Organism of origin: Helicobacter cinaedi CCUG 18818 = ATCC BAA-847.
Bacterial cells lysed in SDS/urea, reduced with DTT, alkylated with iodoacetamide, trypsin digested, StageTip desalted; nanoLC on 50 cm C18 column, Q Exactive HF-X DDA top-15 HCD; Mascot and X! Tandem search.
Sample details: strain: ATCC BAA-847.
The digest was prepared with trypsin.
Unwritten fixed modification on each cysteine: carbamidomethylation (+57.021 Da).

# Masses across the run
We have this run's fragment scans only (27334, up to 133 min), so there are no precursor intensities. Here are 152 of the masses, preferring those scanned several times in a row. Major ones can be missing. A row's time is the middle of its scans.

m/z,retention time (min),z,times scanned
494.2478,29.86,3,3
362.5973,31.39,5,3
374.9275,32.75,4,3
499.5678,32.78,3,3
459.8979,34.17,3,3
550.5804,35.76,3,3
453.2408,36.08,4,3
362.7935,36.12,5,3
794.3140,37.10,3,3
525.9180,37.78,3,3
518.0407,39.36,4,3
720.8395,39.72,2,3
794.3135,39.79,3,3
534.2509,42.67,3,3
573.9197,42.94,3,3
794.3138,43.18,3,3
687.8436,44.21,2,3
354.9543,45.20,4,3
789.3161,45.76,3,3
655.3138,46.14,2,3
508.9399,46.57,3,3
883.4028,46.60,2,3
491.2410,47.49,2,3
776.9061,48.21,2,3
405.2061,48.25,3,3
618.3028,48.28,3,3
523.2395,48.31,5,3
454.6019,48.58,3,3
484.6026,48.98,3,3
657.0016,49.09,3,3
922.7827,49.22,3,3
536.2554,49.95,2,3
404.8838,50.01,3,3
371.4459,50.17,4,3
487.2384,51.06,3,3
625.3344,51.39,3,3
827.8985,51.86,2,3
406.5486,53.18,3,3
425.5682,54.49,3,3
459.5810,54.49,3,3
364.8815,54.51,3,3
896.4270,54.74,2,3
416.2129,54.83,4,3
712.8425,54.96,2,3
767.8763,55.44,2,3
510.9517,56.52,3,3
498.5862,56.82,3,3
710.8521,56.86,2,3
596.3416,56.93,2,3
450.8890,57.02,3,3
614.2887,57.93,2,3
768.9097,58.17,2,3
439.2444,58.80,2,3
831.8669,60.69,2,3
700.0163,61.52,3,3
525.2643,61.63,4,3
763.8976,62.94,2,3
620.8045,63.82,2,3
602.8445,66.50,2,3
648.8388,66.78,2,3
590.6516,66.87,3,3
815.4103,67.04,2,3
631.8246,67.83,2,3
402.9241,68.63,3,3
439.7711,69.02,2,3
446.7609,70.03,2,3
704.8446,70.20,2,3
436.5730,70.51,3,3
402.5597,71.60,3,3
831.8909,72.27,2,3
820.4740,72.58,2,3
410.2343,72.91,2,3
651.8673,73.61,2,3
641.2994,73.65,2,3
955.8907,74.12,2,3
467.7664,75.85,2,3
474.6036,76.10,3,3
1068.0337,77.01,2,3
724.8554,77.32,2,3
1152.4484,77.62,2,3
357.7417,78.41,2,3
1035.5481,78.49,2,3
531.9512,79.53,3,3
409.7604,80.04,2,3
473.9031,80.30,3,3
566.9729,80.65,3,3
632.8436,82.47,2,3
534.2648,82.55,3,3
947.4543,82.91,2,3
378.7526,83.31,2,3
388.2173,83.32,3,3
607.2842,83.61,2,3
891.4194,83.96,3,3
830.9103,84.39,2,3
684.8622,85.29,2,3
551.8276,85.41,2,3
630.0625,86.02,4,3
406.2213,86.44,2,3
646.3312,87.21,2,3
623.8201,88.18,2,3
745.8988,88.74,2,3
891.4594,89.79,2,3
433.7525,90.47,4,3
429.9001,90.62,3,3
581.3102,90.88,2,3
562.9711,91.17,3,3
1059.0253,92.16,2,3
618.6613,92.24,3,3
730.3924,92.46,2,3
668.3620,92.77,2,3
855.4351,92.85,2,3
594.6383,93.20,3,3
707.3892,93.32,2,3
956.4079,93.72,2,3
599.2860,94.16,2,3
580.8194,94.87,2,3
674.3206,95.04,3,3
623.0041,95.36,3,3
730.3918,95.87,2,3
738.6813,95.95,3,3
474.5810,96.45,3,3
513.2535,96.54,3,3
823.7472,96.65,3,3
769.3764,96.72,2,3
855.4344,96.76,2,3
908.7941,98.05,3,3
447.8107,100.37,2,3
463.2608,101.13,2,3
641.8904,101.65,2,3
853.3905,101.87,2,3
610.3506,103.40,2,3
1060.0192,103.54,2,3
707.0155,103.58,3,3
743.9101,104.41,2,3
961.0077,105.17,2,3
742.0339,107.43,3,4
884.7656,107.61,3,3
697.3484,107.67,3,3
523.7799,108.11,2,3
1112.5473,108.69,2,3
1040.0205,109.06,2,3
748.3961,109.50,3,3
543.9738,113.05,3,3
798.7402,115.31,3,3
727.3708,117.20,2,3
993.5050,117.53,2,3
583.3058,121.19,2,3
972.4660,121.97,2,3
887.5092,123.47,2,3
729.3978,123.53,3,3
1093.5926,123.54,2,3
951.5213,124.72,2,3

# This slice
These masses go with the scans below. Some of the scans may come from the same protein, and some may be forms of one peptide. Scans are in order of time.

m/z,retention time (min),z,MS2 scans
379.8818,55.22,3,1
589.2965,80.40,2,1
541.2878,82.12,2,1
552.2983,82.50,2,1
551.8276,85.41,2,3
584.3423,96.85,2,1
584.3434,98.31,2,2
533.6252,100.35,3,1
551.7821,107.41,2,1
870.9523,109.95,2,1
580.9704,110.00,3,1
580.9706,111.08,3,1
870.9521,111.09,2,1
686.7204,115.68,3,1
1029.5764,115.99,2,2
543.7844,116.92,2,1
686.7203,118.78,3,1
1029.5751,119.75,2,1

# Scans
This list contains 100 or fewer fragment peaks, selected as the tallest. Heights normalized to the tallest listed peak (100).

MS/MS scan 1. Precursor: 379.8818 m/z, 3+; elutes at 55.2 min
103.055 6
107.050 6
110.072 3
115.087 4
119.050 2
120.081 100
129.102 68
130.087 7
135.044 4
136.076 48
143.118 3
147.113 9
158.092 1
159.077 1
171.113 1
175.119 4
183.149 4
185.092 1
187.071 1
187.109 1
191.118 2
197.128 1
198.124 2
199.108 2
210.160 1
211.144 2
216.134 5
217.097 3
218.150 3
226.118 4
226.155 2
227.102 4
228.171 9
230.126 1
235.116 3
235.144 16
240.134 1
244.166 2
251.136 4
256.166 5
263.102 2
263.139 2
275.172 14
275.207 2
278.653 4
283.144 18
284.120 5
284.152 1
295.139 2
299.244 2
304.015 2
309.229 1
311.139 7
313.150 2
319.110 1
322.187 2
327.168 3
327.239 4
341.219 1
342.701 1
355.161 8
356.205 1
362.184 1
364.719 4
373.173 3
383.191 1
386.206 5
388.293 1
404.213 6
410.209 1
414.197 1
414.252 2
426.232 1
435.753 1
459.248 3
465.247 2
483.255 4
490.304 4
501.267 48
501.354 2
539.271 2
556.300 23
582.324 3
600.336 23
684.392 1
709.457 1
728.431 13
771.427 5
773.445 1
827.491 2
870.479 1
Top hit: FYVKVPEGAK
Posterior probability: 99%
What each peak is:
imm F 120.081
y1-H2O+ 129.102
y5+ 501.267
imm Y 136.076
y6+ 600.336
a2+ 283.144
int YV-CO 235.144
y3+ 275.172
y7+ 728.431
y1+ 147.113
int VK 228.171
int PEGA 355.161
y1-NH3+ 130.087
b2+ 311.139
y4+ 404.213
y4-H2O+ 386.206
int VKV 327.239
y5++ 251.136
y5-H2O+ 483.255
y7++ 364.719
int PE 227.102
int YVKV 490.304
y6-H2O+ 582.324
y2+ 218.150
int PE-CO 199.108
int YV 263.139
y8+ 827.491
y8++ 414.252
int VP 197.128
y7-NH3++ 356.205
int EG-CO 159.077
int VPEG 383.191
b3+ 410.209
int EG 187.071

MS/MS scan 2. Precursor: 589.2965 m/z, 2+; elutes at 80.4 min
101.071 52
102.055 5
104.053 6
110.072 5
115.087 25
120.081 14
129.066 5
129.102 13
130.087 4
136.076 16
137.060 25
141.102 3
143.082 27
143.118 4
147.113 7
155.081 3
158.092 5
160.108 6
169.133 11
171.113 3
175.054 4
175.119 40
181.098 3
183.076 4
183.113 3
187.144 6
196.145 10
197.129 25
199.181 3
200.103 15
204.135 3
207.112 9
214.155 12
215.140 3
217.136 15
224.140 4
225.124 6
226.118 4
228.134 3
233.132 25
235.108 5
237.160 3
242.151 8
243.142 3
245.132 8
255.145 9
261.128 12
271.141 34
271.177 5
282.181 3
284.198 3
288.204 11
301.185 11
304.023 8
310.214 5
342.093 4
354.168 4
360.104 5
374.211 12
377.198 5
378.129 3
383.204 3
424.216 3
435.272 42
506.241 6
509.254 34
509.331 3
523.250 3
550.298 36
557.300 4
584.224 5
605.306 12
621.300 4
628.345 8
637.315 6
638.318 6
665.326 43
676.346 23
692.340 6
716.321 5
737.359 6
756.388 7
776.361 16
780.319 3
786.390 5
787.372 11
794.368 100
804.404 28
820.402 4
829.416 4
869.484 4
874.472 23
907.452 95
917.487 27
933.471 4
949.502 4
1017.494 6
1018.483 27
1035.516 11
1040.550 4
Top hit: AAQIEDDFLR
Posterior probability: 99%
What each peak is:
y6+ 794.368
y7+ 907.452
imm Q 101.071
y5+ 665.326
y3+ 435.272
y1+ 175.119
y4+ 550.298
b3+ 271.141
y8-H2O++ 509.254
b2+ 143.082
y8-NH3+ 1018.483
a2+ 115.087
y6-H2O+ 776.361
int AQ 200.103
imm F 120.081
int QI-CO 214.155
y2+ 288.204
y8+ 1035.516
int QI 242.151
y8-H2O+ 1017.494
y1-NH3+ 158.092
y2-NH3+ 271.177
imm E 102.055
int EDD 360.104
int EDD-H2O 342.093
int DDF 378.129
Looks chimeric with: M[Oxidation]LLQAVEMAR (2+, m/z 589.31): b2+ 261.128, b3+ 374.211, y3+ 377.198, y4+ 506.241, y5+ 605.306, y6+ 676.346, y7+ 804.404, y8+ 917.487

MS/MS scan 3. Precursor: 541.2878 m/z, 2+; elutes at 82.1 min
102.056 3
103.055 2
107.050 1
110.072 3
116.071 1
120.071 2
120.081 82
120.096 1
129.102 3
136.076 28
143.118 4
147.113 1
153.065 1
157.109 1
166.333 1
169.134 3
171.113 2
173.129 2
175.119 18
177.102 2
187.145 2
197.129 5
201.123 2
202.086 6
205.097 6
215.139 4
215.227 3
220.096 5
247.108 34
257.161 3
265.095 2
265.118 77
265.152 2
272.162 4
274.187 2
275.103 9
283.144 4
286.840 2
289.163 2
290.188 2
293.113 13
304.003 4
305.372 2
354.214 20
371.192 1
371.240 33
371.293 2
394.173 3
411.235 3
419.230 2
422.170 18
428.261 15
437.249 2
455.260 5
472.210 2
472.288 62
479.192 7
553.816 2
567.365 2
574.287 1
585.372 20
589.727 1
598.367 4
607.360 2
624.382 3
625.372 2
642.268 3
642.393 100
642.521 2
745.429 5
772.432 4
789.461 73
Top hit: EYFGITPVR
Posterior probability: 99%
What each peak is:
y6+ 642.393
imm F 120.081
a2+ 265.118
y7+ 789.461
y4+ 472.288
y3+ 371.240
imm Y 136.076
y5+ 585.372
y3-NH3+ 354.214
y1+ 175.119
b3-H2O+ 422.170
b2+ 293.113
b2-H2O+ 275.103
b4-H2O+ 479.192
int FG 205.097
y4-NH3+ 455.260
int PV 197.129
int IT 215.139
int GIT 272.162
int GI-CO 143.118
y7-NH3+ 772.432
a1+ 102.056
int PV-CO 169.134
y6-H2O+ 624.382
y2-NH3+ 257.161
int FGIT 419.230
int FG-CO 177.102
int IT-CO 187.145
y6-NH3+ 625.372
y2+ 274.187
int GI 171.113
y5-H2O+ 567.365
y1-H2O+ 157.109

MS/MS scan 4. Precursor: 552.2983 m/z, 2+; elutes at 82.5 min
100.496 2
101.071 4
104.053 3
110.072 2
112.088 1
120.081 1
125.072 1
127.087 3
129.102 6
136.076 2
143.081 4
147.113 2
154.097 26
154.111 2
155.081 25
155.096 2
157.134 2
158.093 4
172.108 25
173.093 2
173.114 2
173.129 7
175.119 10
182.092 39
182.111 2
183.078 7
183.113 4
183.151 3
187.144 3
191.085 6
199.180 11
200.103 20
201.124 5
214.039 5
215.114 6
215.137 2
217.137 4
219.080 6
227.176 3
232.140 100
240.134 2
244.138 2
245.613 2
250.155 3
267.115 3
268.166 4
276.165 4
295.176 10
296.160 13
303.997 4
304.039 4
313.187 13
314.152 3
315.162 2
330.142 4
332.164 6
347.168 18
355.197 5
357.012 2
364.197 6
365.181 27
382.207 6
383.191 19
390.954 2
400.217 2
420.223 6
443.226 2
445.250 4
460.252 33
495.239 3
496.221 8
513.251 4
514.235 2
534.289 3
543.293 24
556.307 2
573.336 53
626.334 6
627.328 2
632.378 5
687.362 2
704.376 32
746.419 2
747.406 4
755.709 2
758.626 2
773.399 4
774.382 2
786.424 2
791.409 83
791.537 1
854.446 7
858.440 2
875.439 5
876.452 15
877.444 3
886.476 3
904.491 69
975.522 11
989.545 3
Top hit: QALSMIIDGR
Posterior probability: 99%
What each peak is:
y2+ 232.140
y7+ 791.409
y8+ 904.491
y5+ 573.336
b2-H2O+ 182.092
y4+ 460.252
y6+ 704.376
a2+ 172.108
prec-H2O++ 543.293
b2+ 200.103
b4-NH3+ 383.191
y3+ 347.168
b3-NH3+ 296.160
b3+ 313.187
y9+ 975.522
int II-CO 199.180
b3-H2O+ 295.176
y1+ 175.119
b8-H2O+ 854.446
b2-NH3+ 183.078
int LS-CO 173.129
b4-H2O+ 382.207
y2-NH3+ 215.114
b6-H2O+ 626.334
int SM 219.080
int LSM 332.164
int SM-CO 191.085
int LS 201.124
int LS-H2O 183.113
y7-H2O+ 773.399
int LSMI 445.250
b5-H2O+ 513.251
y3-NH3+ 330.142
y1-NH3+ 158.093
a1+ 101.071
imm M 104.053
int II 227.176
int LSM-H2O 314.152
y8-H2O+ 886.476
b4+ 400.217
y4-NH3+ 443.226
y7-NH3+ 774.382
b5-NH3+ 514.235
y5-NH3+ 556.307
imm R-NH3 112.088

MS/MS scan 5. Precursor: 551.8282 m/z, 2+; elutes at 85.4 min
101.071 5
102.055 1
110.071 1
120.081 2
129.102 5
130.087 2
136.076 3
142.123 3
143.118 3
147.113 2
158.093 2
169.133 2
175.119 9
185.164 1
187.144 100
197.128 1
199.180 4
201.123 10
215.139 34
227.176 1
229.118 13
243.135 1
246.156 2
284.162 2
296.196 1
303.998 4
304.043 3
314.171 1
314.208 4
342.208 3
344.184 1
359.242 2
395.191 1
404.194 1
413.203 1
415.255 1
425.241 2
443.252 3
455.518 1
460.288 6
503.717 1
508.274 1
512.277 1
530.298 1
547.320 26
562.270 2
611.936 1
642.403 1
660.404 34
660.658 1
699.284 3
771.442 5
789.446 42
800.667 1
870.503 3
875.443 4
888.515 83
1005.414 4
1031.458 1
Top hit: TIVELSTLAR
Posterior probability: 99%
What each peak is:
a2+ 187.144
y8+ 888.515
y7+ 789.446
b2+ 215.139
y6+ 660.404
y5+ 547.320
int VE 229.118
int LS 201.123
y1+ 175.119
y4+ 460.288
y7-H2O+ 771.442
b3+ 314.208
b4+ 443.252
y8-H2O+ 870.503
y2+ 246.156
y3+ 359.242
b4-H2O+ 425.241
y1-NH3+ 158.093
int EL 243.135
b2-H2O+ 197.128
y5-NH3+ 530.298
b3-H2O+ 296.196
imm E 102.055
a4+ 415.255

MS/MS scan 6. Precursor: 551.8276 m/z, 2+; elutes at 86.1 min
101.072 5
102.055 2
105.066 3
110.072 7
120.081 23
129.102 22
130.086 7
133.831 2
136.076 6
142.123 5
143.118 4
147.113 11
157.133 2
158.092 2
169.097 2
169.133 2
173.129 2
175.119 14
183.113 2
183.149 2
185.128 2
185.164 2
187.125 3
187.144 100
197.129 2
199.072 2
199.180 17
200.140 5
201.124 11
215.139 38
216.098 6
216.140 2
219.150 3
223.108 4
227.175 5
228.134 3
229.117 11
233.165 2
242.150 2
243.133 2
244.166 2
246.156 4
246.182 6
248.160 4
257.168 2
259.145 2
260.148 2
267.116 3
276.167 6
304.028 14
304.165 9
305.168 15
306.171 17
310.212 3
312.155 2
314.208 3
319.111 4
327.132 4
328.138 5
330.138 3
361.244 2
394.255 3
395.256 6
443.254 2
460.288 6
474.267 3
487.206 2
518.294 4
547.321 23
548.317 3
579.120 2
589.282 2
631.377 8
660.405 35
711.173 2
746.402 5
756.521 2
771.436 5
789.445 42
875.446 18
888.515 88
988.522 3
The same precursor as scan 5. The peaks in common include scan 5's b4+, y1+, y2+, y4+, y5+, y6+, y7+ and y8+.
Top hit: TIVELSTLAR
Posterior probability: 99%
What each peak is:
a2+ 187.144
y8+ 888.515
y7+ 789.445
b2+ 215.139
y6+ 660.405
y5+ 547.321
y1+ 175.119
int VE 229.117
int LS 201.124
y4+ 460.288
y7-H2O+ 771.436
y2+ 246.156
b3+ 314.208
int LS-H2O 183.113
b2-H2O+ 197.129
b4+ 443.254
y1-NH3+ 158.092
int LS-CO 173.129
int EL 243.133
int LA-CO 157.133
imm E 102.055
int LA 185.128

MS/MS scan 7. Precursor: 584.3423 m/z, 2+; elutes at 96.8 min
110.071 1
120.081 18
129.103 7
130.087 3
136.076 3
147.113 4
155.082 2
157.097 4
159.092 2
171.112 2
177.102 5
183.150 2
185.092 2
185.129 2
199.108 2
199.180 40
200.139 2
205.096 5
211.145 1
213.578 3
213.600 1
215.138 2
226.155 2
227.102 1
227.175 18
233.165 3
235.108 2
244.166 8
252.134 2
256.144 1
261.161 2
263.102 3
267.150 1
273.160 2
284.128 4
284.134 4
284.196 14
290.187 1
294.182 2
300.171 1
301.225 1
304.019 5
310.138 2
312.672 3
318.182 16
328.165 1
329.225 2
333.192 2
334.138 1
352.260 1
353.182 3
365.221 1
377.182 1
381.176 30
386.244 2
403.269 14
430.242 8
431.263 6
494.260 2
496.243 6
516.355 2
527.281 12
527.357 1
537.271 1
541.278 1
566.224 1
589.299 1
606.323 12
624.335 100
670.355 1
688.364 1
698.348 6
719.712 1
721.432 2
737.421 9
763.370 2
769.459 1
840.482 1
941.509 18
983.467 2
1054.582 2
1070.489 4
Top hit: LLGFIPPGEPK
Posterior probability: 99%
What each peak is:
y6+ 624.335
a2+ 199.180
int PPGE 381.176
b2+ 227.175
y9+ 941.509
imm F 120.081
int LGF 318.182
a4+ 403.269
b3+ 284.196
y6-H2O+ 606.323
y5+ 527.281
y7+ 737.421
y2+ 244.166
y1-H2O+ 129.103
b4+ 431.263
int GF-CO 177.102
int GF 205.096
y1+ 147.113
int FI-CO 233.165
y6++ 312.672
y1-NH3+ 130.087
int PPG 252.134
int FI 261.161
int EP-CO 199.108
int LG 171.112
int PG 155.082
y10+ 1054.582
y2-H2O+ 226.155
int IP-CO 183.150
int EP 227.102
int IP 211.145
int IPPG 365.221

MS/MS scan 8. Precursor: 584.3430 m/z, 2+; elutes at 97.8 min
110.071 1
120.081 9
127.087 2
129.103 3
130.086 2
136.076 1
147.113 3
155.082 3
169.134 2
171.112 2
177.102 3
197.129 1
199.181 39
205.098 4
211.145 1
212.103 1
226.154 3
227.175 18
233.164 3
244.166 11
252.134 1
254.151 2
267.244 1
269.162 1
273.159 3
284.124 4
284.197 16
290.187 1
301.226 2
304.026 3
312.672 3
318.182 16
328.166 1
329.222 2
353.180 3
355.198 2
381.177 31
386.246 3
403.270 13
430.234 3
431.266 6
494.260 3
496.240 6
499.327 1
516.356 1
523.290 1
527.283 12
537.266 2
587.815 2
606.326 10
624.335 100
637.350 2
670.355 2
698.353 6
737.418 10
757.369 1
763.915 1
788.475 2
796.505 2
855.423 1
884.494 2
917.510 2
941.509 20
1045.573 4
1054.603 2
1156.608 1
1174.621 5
Same precursor as scan 7. The peaks in common include scan 7's y1+, y2+, y5+, y6+, y6++, y7+, y9+ and y10+.
Top hit: LLGFIPPGEPK
Posterior probability: 99%
What each peak is:
y6+ 624.335
a2+ 199.181
int PPGE 381.177
y9+ 941.509
b2+ 227.175
int LGF 318.182
b3+ 284.197
a4+ 403.270
y5+ 527.283
y2+ 244.166
y7+ 737.418
y6-H2O+ 606.326
imm F 120.081
b4+ 431.266
int GF 205.098
int PGE 284.124
y1-H2O+ 129.103
int GF-CO 177.102
y2-H2O+ 226.154
y4+ 430.234
y6++ 312.672
y1+ 147.113
int PG 155.082
int PG-CO 127.087
y1-NH3+ 130.086
y3-H2O+ 355.198
y10+ 1054.603
y8+ 884.494
int LG 171.112
int PPG 252.134
int IP 211.145

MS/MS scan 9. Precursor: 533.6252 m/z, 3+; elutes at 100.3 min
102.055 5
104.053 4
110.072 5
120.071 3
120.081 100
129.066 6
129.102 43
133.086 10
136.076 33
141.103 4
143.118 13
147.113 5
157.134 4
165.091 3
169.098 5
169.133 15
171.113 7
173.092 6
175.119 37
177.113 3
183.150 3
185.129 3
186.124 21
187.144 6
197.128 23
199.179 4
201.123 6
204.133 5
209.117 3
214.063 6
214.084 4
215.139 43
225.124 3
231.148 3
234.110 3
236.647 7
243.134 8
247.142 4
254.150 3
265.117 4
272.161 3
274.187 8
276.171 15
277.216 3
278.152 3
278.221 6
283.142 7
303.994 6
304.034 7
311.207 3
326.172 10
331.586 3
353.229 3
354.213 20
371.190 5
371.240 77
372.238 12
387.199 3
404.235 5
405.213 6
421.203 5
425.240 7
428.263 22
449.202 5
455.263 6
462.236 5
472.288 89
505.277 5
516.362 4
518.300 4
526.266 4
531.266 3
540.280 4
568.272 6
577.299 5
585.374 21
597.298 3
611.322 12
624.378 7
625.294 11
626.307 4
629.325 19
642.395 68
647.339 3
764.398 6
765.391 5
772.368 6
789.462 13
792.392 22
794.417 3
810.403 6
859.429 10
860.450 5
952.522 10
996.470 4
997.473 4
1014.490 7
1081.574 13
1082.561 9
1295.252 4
Compared with scan 3, this peptide measures about 517.29 Da heavier. Recurring here: scan 3's y1+, y2+, y3+, y4+, y5+, y6+ and y7+. Moved by the same mass: that scan's b2+ to 810.403 (b6+ here).
Top hit: EIFKEYFGITPVR
Posterior probability: 99%
What each peak is:
imm F 120.081
y4+ 472.288
y3+ 371.240
y6+ 642.395
a2+ 215.139
y1+ 175.119
imm Y 136.076
int PV 197.128
b6-H2O+ 792.392
y3++ 186.124
y5+ 585.374
y3-NH3+ 354.213
b5-H2O+ 629.325
int PV-CO 169.133
int FK 276.171
int GI-CO 143.118
y9+ 1081.574
y7+ 789.462
y8+ 952.522
y2+ 274.187
b2+ 243.134
int GI 171.113
y6-H2O+ 624.378
y4++ 236.647
b8+ 1014.490
y4-NH3+ 455.263
int FKE 405.213
int FKEY 568.272
b6+ 810.403
a1+ 102.055
b8-NH3+ 997.473
b4+ 518.300
b2-H2O+ 225.124
int GIT 272.161
b5+ 647.339
y3-H2O+ 353.229
int GIT-H2O 254.150

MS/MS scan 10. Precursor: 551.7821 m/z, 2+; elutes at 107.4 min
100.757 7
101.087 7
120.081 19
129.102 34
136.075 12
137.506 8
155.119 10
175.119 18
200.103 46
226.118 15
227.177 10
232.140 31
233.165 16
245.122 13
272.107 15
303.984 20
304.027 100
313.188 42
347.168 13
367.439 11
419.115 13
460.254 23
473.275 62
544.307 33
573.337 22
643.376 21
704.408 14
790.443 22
Relative to scan 4, this peptide measures about 1.03 Da lighter. The peaks in common include scan 4's y1+, y2+, y3+, y4+ and y5+.
Top hit: [Gln->pyro-Glu]-QALSM[Oxidation]IIDGR
Posterior probability: 99%
What each peak is:
y2+ 232.140
y4+ 460.254
y5+ 573.337
y1+ 175.119
y3+ 347.168

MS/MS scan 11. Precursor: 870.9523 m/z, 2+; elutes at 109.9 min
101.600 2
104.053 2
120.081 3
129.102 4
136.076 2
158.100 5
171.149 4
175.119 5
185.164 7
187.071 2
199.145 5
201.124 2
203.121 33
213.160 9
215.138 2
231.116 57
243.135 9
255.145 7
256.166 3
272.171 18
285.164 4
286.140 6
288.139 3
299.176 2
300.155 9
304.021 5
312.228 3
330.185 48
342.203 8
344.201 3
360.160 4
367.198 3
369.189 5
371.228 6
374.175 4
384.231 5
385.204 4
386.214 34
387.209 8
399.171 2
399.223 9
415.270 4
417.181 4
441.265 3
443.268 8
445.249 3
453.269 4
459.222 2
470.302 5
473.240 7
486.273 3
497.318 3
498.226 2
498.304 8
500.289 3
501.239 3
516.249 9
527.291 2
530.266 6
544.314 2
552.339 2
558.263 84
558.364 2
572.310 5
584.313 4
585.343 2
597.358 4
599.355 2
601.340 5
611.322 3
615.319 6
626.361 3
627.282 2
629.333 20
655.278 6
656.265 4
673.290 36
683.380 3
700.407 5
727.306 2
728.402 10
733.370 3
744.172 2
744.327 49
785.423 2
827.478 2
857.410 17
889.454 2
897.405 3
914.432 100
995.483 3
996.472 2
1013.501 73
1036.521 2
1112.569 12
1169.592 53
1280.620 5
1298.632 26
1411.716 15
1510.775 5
Top hit: MVVLEGVVGIAN[Deamidated]GDNPR
Posterior probability: 99%
What each peak is:
y9+ 914.432
y5+ 558.263
y10+ 1013.501
b2+ 231.116
y12+ 1169.592
y7+ 744.327
b3+ 330.185
y6+ 673.290
y3+ 386.214
a2+ 203.121
y13+ 1298.632
b6+ 629.333
y2+ 272.171
y8+ 857.410
y14+ 1411.716
y11+ 1112.569
b7+ 728.402
int VL 213.160
int VLEG 399.223
int LE 243.135
int LEG 300.155
int VLE 342.203
b4+ 443.268
y2-NH3+ 255.145
int VL-CO 185.164
y6-H2O+ 655.278
int EGV 286.140
int VV 199.145
a7+ 700.407
b5+ 572.310
y15+ 1510.775
y3-NH3+ 369.189
y13-H2O+ 1280.620
y1+ 175.119
a6+ 601.340
int VV-CO 171.149
y6-NH3+ 656.265
a4+ 415.270
b6-H2O+ 611.322
y9-NH3+ 897.405
int VVL 312.228
y4+ 501.239
y10-H2O+ 995.483
int GVV 256.166
y7-NH3+ 727.306
imm M 104.053
y10-NH3+ 996.472
int LE-CO 215.138
a5+ 544.314
int EG 187.071

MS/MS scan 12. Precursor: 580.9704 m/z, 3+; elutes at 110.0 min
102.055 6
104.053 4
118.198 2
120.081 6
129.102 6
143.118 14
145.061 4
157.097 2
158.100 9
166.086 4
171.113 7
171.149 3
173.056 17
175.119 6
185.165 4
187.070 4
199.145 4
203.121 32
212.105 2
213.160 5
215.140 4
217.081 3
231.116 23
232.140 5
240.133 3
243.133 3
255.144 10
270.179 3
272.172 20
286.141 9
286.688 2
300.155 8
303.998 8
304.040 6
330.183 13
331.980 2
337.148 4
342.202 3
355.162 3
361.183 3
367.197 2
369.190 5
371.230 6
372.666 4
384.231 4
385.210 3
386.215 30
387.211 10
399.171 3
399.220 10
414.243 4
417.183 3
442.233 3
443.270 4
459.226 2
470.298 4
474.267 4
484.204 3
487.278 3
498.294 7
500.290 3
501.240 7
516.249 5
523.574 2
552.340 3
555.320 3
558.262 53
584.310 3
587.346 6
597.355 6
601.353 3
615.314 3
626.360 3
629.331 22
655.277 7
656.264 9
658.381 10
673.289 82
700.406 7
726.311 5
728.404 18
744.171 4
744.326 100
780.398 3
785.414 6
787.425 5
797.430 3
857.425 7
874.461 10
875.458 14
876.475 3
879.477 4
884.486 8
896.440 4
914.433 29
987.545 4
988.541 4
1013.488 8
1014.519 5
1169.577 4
Same neutral mass as scan 11, in a different charge state and at about the same time. The peaks in common include that scan's y3+, y4+, y5+, y6+, y7+, y9+, y10+ and y12+.
Top hit: MVVLEGVVGIAN[Deamidated]GDNPR
Posterior probability: 99%
What each peak is:
y7+ 744.326
y6+ 673.289
y5+ 558.262
a2+ 203.121
y3+ 386.215
y9+ 914.433
b2+ 231.116
b6+ 629.331
y2+ 272.172
b7+ 728.404
int N[Deamidated]G 173.056
int GI-CO 143.118
b3+ 330.183
int VLEG 399.220
y2-NH3+ 255.144
int EGV 286.141
y6-NH3+ 656.264
y10+ 1013.488
b9+ 884.486
int LEG 300.155
a7+ 700.406
int GI 171.113
y4+ 501.240
y6-H2O+ 655.277
imm E 102.055
y1+ 175.119
int GV-CO 129.102
y3-NH3+ 369.190
int VL 213.160
y7-H2O+ 726.311
imm M 104.053
y12+ 1169.577
y7++ 372.666
int N[Deamidated]G-CO 145.061
int LE-CO 215.140
int EG 187.070
b4+ 443.270
int VV 199.145
int VL-CO 185.165
y6++ 337.148
int EGVV 385.210
int VLE 342.202
int VGI 270.179
int LE 243.133
int VV-CO 171.149
int GV 157.097

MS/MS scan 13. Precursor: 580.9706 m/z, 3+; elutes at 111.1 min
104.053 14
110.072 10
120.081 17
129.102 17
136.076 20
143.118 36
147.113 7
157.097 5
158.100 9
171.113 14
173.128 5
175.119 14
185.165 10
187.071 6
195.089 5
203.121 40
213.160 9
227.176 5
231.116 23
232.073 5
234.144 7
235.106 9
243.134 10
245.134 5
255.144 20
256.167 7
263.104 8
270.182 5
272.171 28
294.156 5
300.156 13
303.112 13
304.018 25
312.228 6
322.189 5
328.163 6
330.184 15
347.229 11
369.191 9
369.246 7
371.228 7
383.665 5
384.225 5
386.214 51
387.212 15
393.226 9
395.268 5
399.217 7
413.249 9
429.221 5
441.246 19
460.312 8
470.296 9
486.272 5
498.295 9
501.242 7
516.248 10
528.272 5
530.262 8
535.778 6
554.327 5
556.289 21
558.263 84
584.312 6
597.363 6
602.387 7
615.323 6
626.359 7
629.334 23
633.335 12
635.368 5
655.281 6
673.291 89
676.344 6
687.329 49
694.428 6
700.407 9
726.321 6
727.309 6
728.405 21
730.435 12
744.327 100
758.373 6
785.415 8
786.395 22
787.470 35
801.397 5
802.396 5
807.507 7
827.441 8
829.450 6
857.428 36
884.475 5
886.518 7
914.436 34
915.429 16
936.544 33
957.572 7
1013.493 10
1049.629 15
The same neutral mass as scan 11, at another charge. Recurring here: scan 11's y2+, y3+, y4+, y5+, y6+, y7+, y9+ and y10+.
Top hit: MVVLEGVVGIAN[Deamidated]GDNPR
Posterior probability: 99%
What each peak is:
y7+ 744.327
y6+ 673.291
y5+ 558.263
y3+ 386.214
a2+ 203.121
int GI-CO 143.118
y9+ 914.436
y2+ 272.171
b2+ 231.116
b6+ 629.334
b7+ 728.405
y2-NH3+ 255.144
int GV-CO 129.102
b3+ 330.184
imm M 104.053
y1+ 175.119
int GI 171.113
int LEG 300.156
y10+ 1013.493
int VL-CO 185.165
int LE 243.134
a7+ 700.407
int VL 213.160
y3-NH3+ 369.191
y4+ 501.242
int GVV 256.167
int VVL 312.228
int EG 187.071
y7-H2O+ 726.321
y6-H2O+ 655.281
int GV 157.097
int VGI 270.182

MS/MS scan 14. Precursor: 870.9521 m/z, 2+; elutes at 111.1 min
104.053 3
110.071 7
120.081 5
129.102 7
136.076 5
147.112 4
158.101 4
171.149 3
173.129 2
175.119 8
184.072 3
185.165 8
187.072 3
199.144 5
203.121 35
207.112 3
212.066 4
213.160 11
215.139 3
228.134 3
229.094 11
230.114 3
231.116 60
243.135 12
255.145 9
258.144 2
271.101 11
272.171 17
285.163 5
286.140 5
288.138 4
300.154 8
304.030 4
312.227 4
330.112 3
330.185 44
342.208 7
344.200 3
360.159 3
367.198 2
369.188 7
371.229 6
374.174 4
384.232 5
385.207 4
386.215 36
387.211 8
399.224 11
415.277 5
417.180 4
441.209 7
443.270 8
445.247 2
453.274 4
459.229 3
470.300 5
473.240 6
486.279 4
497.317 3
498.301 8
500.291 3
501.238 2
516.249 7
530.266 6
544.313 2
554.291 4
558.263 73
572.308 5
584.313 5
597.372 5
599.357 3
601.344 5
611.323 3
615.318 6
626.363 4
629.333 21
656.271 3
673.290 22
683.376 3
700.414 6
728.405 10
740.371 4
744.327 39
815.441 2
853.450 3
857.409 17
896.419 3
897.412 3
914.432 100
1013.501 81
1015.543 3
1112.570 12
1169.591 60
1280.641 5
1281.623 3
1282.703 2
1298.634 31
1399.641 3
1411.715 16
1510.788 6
Same neutral mass as scan 12, at another charge. Shared peaks include scan 12's y3+, y4+, y5+, y6+, y7+, y9+, y10+ and y12+.
Top hit: MVVLEGVVGIAN[Deamidated]GDNPR
Posterior probability: 99%
What each peak is:
y9+ 914.432
y10+ 1013.501
y5+ 558.263
b2+ 231.116
y12+ 1169.591
b3+ 330.185
y7+ 744.327
y3+ 386.215
a2+ 203.121
y13+ 1298.634
y6+ 673.290
b6+ 629.333
y2+ 272.171
y8+ 857.409
y14+ 1411.715
y11+ 1112.570
int LE 243.135
int VL 213.160
int VLEG 399.224
b7+ 728.405
y2-NH3+ 255.145
int VL-CO 185.165
b4+ 443.270
int LEG 300.154
y1+ 175.119
y3-NH3+ 369.188
y15+ 1510.788
int EGV 286.140
int VV 199.144
b5+ 572.308
int VVL 312.227
int EGVV 385.207
imm M 104.053
int LE-CO 215.139
int VV-CO 171.149
y9-NH3+ 897.412
y9-H2O+ 896.419
int EG 187.072
b6-H2O+ 611.323
a5+ 544.313
y4+ 501.238

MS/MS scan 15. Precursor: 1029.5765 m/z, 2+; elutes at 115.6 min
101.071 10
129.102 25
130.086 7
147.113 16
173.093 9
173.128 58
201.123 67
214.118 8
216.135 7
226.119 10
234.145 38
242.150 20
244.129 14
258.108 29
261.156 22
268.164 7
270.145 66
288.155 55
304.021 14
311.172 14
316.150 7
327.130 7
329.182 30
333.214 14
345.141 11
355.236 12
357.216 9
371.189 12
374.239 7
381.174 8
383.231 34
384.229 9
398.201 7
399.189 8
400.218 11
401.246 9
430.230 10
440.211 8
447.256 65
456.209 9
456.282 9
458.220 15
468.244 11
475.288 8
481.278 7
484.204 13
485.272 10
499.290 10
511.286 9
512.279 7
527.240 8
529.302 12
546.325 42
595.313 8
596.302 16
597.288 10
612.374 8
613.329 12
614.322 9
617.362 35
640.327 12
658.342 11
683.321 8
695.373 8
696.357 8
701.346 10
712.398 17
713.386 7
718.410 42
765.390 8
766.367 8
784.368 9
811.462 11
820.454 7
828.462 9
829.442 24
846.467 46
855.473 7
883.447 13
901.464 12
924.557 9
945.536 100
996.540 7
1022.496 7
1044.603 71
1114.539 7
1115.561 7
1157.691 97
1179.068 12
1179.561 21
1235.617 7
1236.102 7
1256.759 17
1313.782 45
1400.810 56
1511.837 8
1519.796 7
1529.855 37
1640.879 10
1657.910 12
Top hit: SLSLQESGVLVVQTAVNVSK
Posterior probability: 99%
What each peak is:
y9+ 945.536
y11+ 1157.691
y10+ 1044.603
b2+ 201.123
b3-H2O+ 270.145
y4+ 447.256
a2+ 173.128
y14+ 1400.810
b3+ 288.155
y8+ 846.467
y13+ 1313.782
y7+ 718.410
y5+ 546.325
y2+ 234.145
y15+ 1529.855
y6+ 617.362
b4-H2O+ 383.231
int SLQ 329.182
int QE 258.108
y1-H2O+ 129.102
y8-NH3+ 829.442
int LQ 242.150
y12+ 1256.759
y1+ 147.113
y3+ 333.214
int SLQ-H2O 311.172
int SGV 244.129
b9-H2O+ 883.447
b6-H2O+ 640.327
b5+ 529.302
y16+ 1657.910
b9+ 901.464
b6+ 658.342
int VQTA 400.218
int QES 345.141
imm Q 101.071
y4-NH3+ 430.230
y16-NH3+ 1640.879
int SGV-H2O 226.119
int SGVL 357.216
y8-H2O+ 828.462
b5-H2O+ 511.286
int TA 173.093
y15-H2O+ 1511.837
int VN 214.118
b10-H2O+ 996.540
y1-NH3+ 130.086
y16-H2O++ 820.454
y2-H2O+ 216.135
int QES-H2O 327.130

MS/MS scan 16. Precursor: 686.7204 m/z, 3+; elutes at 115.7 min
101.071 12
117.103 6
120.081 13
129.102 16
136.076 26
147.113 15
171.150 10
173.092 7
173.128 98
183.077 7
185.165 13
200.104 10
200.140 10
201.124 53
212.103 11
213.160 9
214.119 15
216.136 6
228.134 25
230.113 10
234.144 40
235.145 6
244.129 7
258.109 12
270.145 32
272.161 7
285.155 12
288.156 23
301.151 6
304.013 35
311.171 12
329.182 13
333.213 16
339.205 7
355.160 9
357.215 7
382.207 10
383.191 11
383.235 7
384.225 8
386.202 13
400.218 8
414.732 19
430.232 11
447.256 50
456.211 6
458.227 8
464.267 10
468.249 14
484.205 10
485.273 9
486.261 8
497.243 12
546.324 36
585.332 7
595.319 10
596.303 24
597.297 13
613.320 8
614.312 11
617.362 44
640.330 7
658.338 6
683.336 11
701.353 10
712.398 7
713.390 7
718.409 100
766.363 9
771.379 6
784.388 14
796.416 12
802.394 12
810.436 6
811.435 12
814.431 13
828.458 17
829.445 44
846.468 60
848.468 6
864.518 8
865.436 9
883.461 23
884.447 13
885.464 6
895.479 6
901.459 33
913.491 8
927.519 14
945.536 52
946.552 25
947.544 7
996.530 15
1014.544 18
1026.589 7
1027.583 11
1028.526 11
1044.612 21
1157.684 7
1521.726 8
Same neutral mass as scan 15, at another charge and at about the same time. The peaks in common include scan 15's y4+, y5+, y6+, y7+, y8+, y9+, y10+ and y11+.
Top hit: SLSLQESGVLVVQTAVNVSK
Posterior probability: 99%
What each peak is:
y7+ 718.409
a2+ 173.128
y8+ 846.468
b2+ 201.124
y9+ 945.536
y4+ 447.256
y6+ 617.362
y2+ 234.144
y5+ 546.324
b9+ 901.459
b3-H2O+ 270.145
int VQ 228.134
b3+ 288.156
y10+ 1044.612
y8-H2O++ 414.732
b10+ 1014.544
y8-H2O+ 828.458
y3+ 333.213
y1-H2O+ 129.102
int VN 214.119
b10-H2O+ 996.530
y1+ 147.113
b8-H2O+ 784.388
y9-H2O+ 927.519
int TAVN 386.202
int VL-CO 185.165
int SLQ 329.182
int QE 258.109
int SLQ-H2O 311.171
b8+ 802.394
imm Q 101.071
int AVN 285.155
y4-NH3+ 430.232
y10-NH3+ 1027.583
int QT-H2O 212.103
int VQ-CO 200.140
int QT 230.113
y9-H2O++ 464.267
int VL 213.160
int VQTA 400.218
int SLQE 458.227
int AVNV 384.225
int TAV 272.161
int SGVL 357.215
int TA 173.092
b6-H2O+ 640.330
y10-H2O+ 1026.589
y11+ 1157.684
int SGV 244.129
int QTA 301.151
y2-H2O+ 216.136
b6+ 658.338

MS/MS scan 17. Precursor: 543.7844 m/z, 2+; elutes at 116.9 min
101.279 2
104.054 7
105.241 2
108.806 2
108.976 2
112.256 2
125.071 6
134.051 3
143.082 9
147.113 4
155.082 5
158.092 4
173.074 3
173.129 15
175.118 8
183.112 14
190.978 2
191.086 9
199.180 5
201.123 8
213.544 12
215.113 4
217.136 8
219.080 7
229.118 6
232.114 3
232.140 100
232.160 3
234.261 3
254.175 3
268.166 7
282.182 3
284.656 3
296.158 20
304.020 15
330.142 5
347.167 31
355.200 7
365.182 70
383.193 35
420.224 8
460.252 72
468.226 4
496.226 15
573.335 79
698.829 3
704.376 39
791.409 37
Relative to scan 10, the neutral mass is about 16.00 Da lighter. The peaks in common include that scan's y1+, y2+, y3+, y4+ and y5+.
Top hit: [Gln->pyro-Glu]-QALSMIIDGR
Posterior probability: 99%
What each peak is:
y2+ 232.140
y5+ 573.335
y4+ 460.252
b4-H2O+ 365.182
y6+ 704.376
y7+ 791.409
b4+ 383.193
y3+ 347.167
b3+ 296.158
b5-H2O+ 496.226
int LS-CO 173.129
int LS-H2O 183.112
int SM-CO 191.086
int LS 201.123
y1+ 175.118
a4+ 355.200
imm M 104.054
int SM 219.080
a3+ 268.166
int ID 229.118
y3-NH3+ 330.142
a2+ 155.082
y1-NH3+ 158.092
y2-NH3+ 215.113

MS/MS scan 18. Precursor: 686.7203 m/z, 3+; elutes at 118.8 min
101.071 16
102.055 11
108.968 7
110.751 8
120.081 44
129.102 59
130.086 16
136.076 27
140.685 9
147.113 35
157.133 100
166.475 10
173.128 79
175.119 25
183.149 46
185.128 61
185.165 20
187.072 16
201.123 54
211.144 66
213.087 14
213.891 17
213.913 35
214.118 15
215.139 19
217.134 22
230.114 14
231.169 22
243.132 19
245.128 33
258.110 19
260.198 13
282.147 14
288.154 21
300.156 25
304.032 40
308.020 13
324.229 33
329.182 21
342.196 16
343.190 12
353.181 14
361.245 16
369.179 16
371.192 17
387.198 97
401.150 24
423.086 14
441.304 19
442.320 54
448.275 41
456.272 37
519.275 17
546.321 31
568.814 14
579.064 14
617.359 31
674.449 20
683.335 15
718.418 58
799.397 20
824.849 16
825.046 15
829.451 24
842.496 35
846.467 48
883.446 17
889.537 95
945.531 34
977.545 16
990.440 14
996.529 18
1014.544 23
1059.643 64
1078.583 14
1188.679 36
Same precursor as scan 16, but 3 min later. Shared peaks include that scan's b2+, b3+, b10+, y1+, y5+, y6+, y8+ and y9+.
Top hit: SLSLQESGVLVVQTAVNVSK
Posterior probability: 99%
What each peak is:
a2+ 173.128
y1-H2O+ 129.102
b2+ 201.123
y8+ 846.467
y1+ 147.113
y9+ 945.531
y6+ 617.359
y5+ 546.321
y16++ 829.451
b10+ 1014.544
b3+ 288.154
int SLQ 329.182
b10-H2O+ 996.529
b9-H2O+ 883.446
int LQE 371.192
imm Q 101.071
y19-NH3++ 977.545
y1-NH3+ 130.086
int LQE-H2O 353.181
imm E 102.055

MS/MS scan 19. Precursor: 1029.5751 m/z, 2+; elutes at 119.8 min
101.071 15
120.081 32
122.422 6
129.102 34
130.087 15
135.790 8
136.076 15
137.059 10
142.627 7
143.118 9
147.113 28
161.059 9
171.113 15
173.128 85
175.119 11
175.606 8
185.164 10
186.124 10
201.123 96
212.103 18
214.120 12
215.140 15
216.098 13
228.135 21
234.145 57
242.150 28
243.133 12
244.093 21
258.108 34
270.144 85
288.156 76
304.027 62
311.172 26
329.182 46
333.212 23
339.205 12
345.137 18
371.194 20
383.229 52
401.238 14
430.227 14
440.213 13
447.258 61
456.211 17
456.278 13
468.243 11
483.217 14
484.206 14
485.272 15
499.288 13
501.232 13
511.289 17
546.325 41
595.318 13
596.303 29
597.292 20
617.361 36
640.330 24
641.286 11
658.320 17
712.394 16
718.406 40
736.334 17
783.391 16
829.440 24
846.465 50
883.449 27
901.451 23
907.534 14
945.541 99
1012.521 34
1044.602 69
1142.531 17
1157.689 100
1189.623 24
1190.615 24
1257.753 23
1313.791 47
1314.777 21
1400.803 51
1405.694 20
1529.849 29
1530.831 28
Same precursor as scan 15, but 4 min later. Shared peaks include that scan's y7+, y8+, y9+, y10+, y11+, y13+, y14+ and y15+.
Top hit: SLSLQESGVLVVQTAVNVSK
Posterior probability: 99%
What each peak is:
y11+ 1157.689
y9+ 945.541
b2+ 201.123
a2+ 173.128
b3-H2O+ 270.144
b3+ 288.156
y10+ 1044.602
y4+ 447.258
y2+ 234.145
b4-H2O+ 383.229
y14+ 1400.803
y8+ 846.465
y13+ 1313.791
int SLQ 329.182
y5+ 546.325
y7+ 718.406
y6+ 617.361
y1-H2O+ 129.102
int QE 258.108
y15+ 1529.849
y1+ 147.113
int LQ 242.150
b9-H2O+ 883.449
int SLQ-H2O 311.172
y8-NH3+ 829.440
b6-H2O+ 640.330
y3+ 333.212
b9+ 901.451
int VQ 228.135
int LQE 371.194
int QES 345.137
b5-H2O+ 511.289
y1-NH3+ 130.087
imm Q 101.071
int AV 171.113
y4-NH3+ 430.227
b4+ 401.238
int VN 214.120
int VN-CO 186.124
int AV-CO 143.118

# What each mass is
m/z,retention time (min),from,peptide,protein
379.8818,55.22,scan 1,FYVKVPEGAK,rplW
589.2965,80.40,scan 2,AAQIEDDFLR,motA
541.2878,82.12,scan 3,EYFGITPVR,rplW
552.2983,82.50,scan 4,QALSMIIDGR,motA
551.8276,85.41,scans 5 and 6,TIVELSTLAR,motA
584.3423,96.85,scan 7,LLGFIPPGEPK,motA
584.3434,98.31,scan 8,LLGFIPPGEPK,motA
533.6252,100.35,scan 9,EIFKEYFGITPVR,rplW
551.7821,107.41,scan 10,[Gln->pyro-Glu]-QALSM[Oxidation]IIDGR,motA
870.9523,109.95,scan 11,MVVLEGVVGIAN[Deamidated]GDNPR,motA
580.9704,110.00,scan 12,MVVLEGVVGIAN[Deamidated]GDNPR,motA
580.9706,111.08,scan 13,MVVLEGVVGIAN[Deamidated]GDNPR,motA
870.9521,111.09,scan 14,MVVLEGVVGIAN[Deamidated]GDNPR,motA
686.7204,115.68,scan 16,SLSLQESGVLVVQTAVNVSK,rplW
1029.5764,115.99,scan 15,SLSLQESGVLVVQTAVNVSK,rplW
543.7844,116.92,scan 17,[Gln->pyro-Glu]-QALSMIIDGR,motA
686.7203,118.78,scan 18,SLSLQESGVLVVQTAVNVSK,rplW
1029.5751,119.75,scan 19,SLSLQESGVLVVQTAVNVSK,rplW

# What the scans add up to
- Scans 1, 3, 9, 15, 16, 18 and 19: 4 peptides of Large ribosomal subunit protein uL23 (rplW, A0AAI8MLD9). These scans cover residues 16-35, 40-52 and 78-87 of its 93 residues.
- Scans 2, 4, 5, 6, 7, 8, 10, 11, 12, 13, 14 and 17: 5 peptides of Flagellar motor protein (motA, A0AAI8QHN4). These scans cover residues 80-89, 100-119, 219-235 and 241-251 of its 256 residues.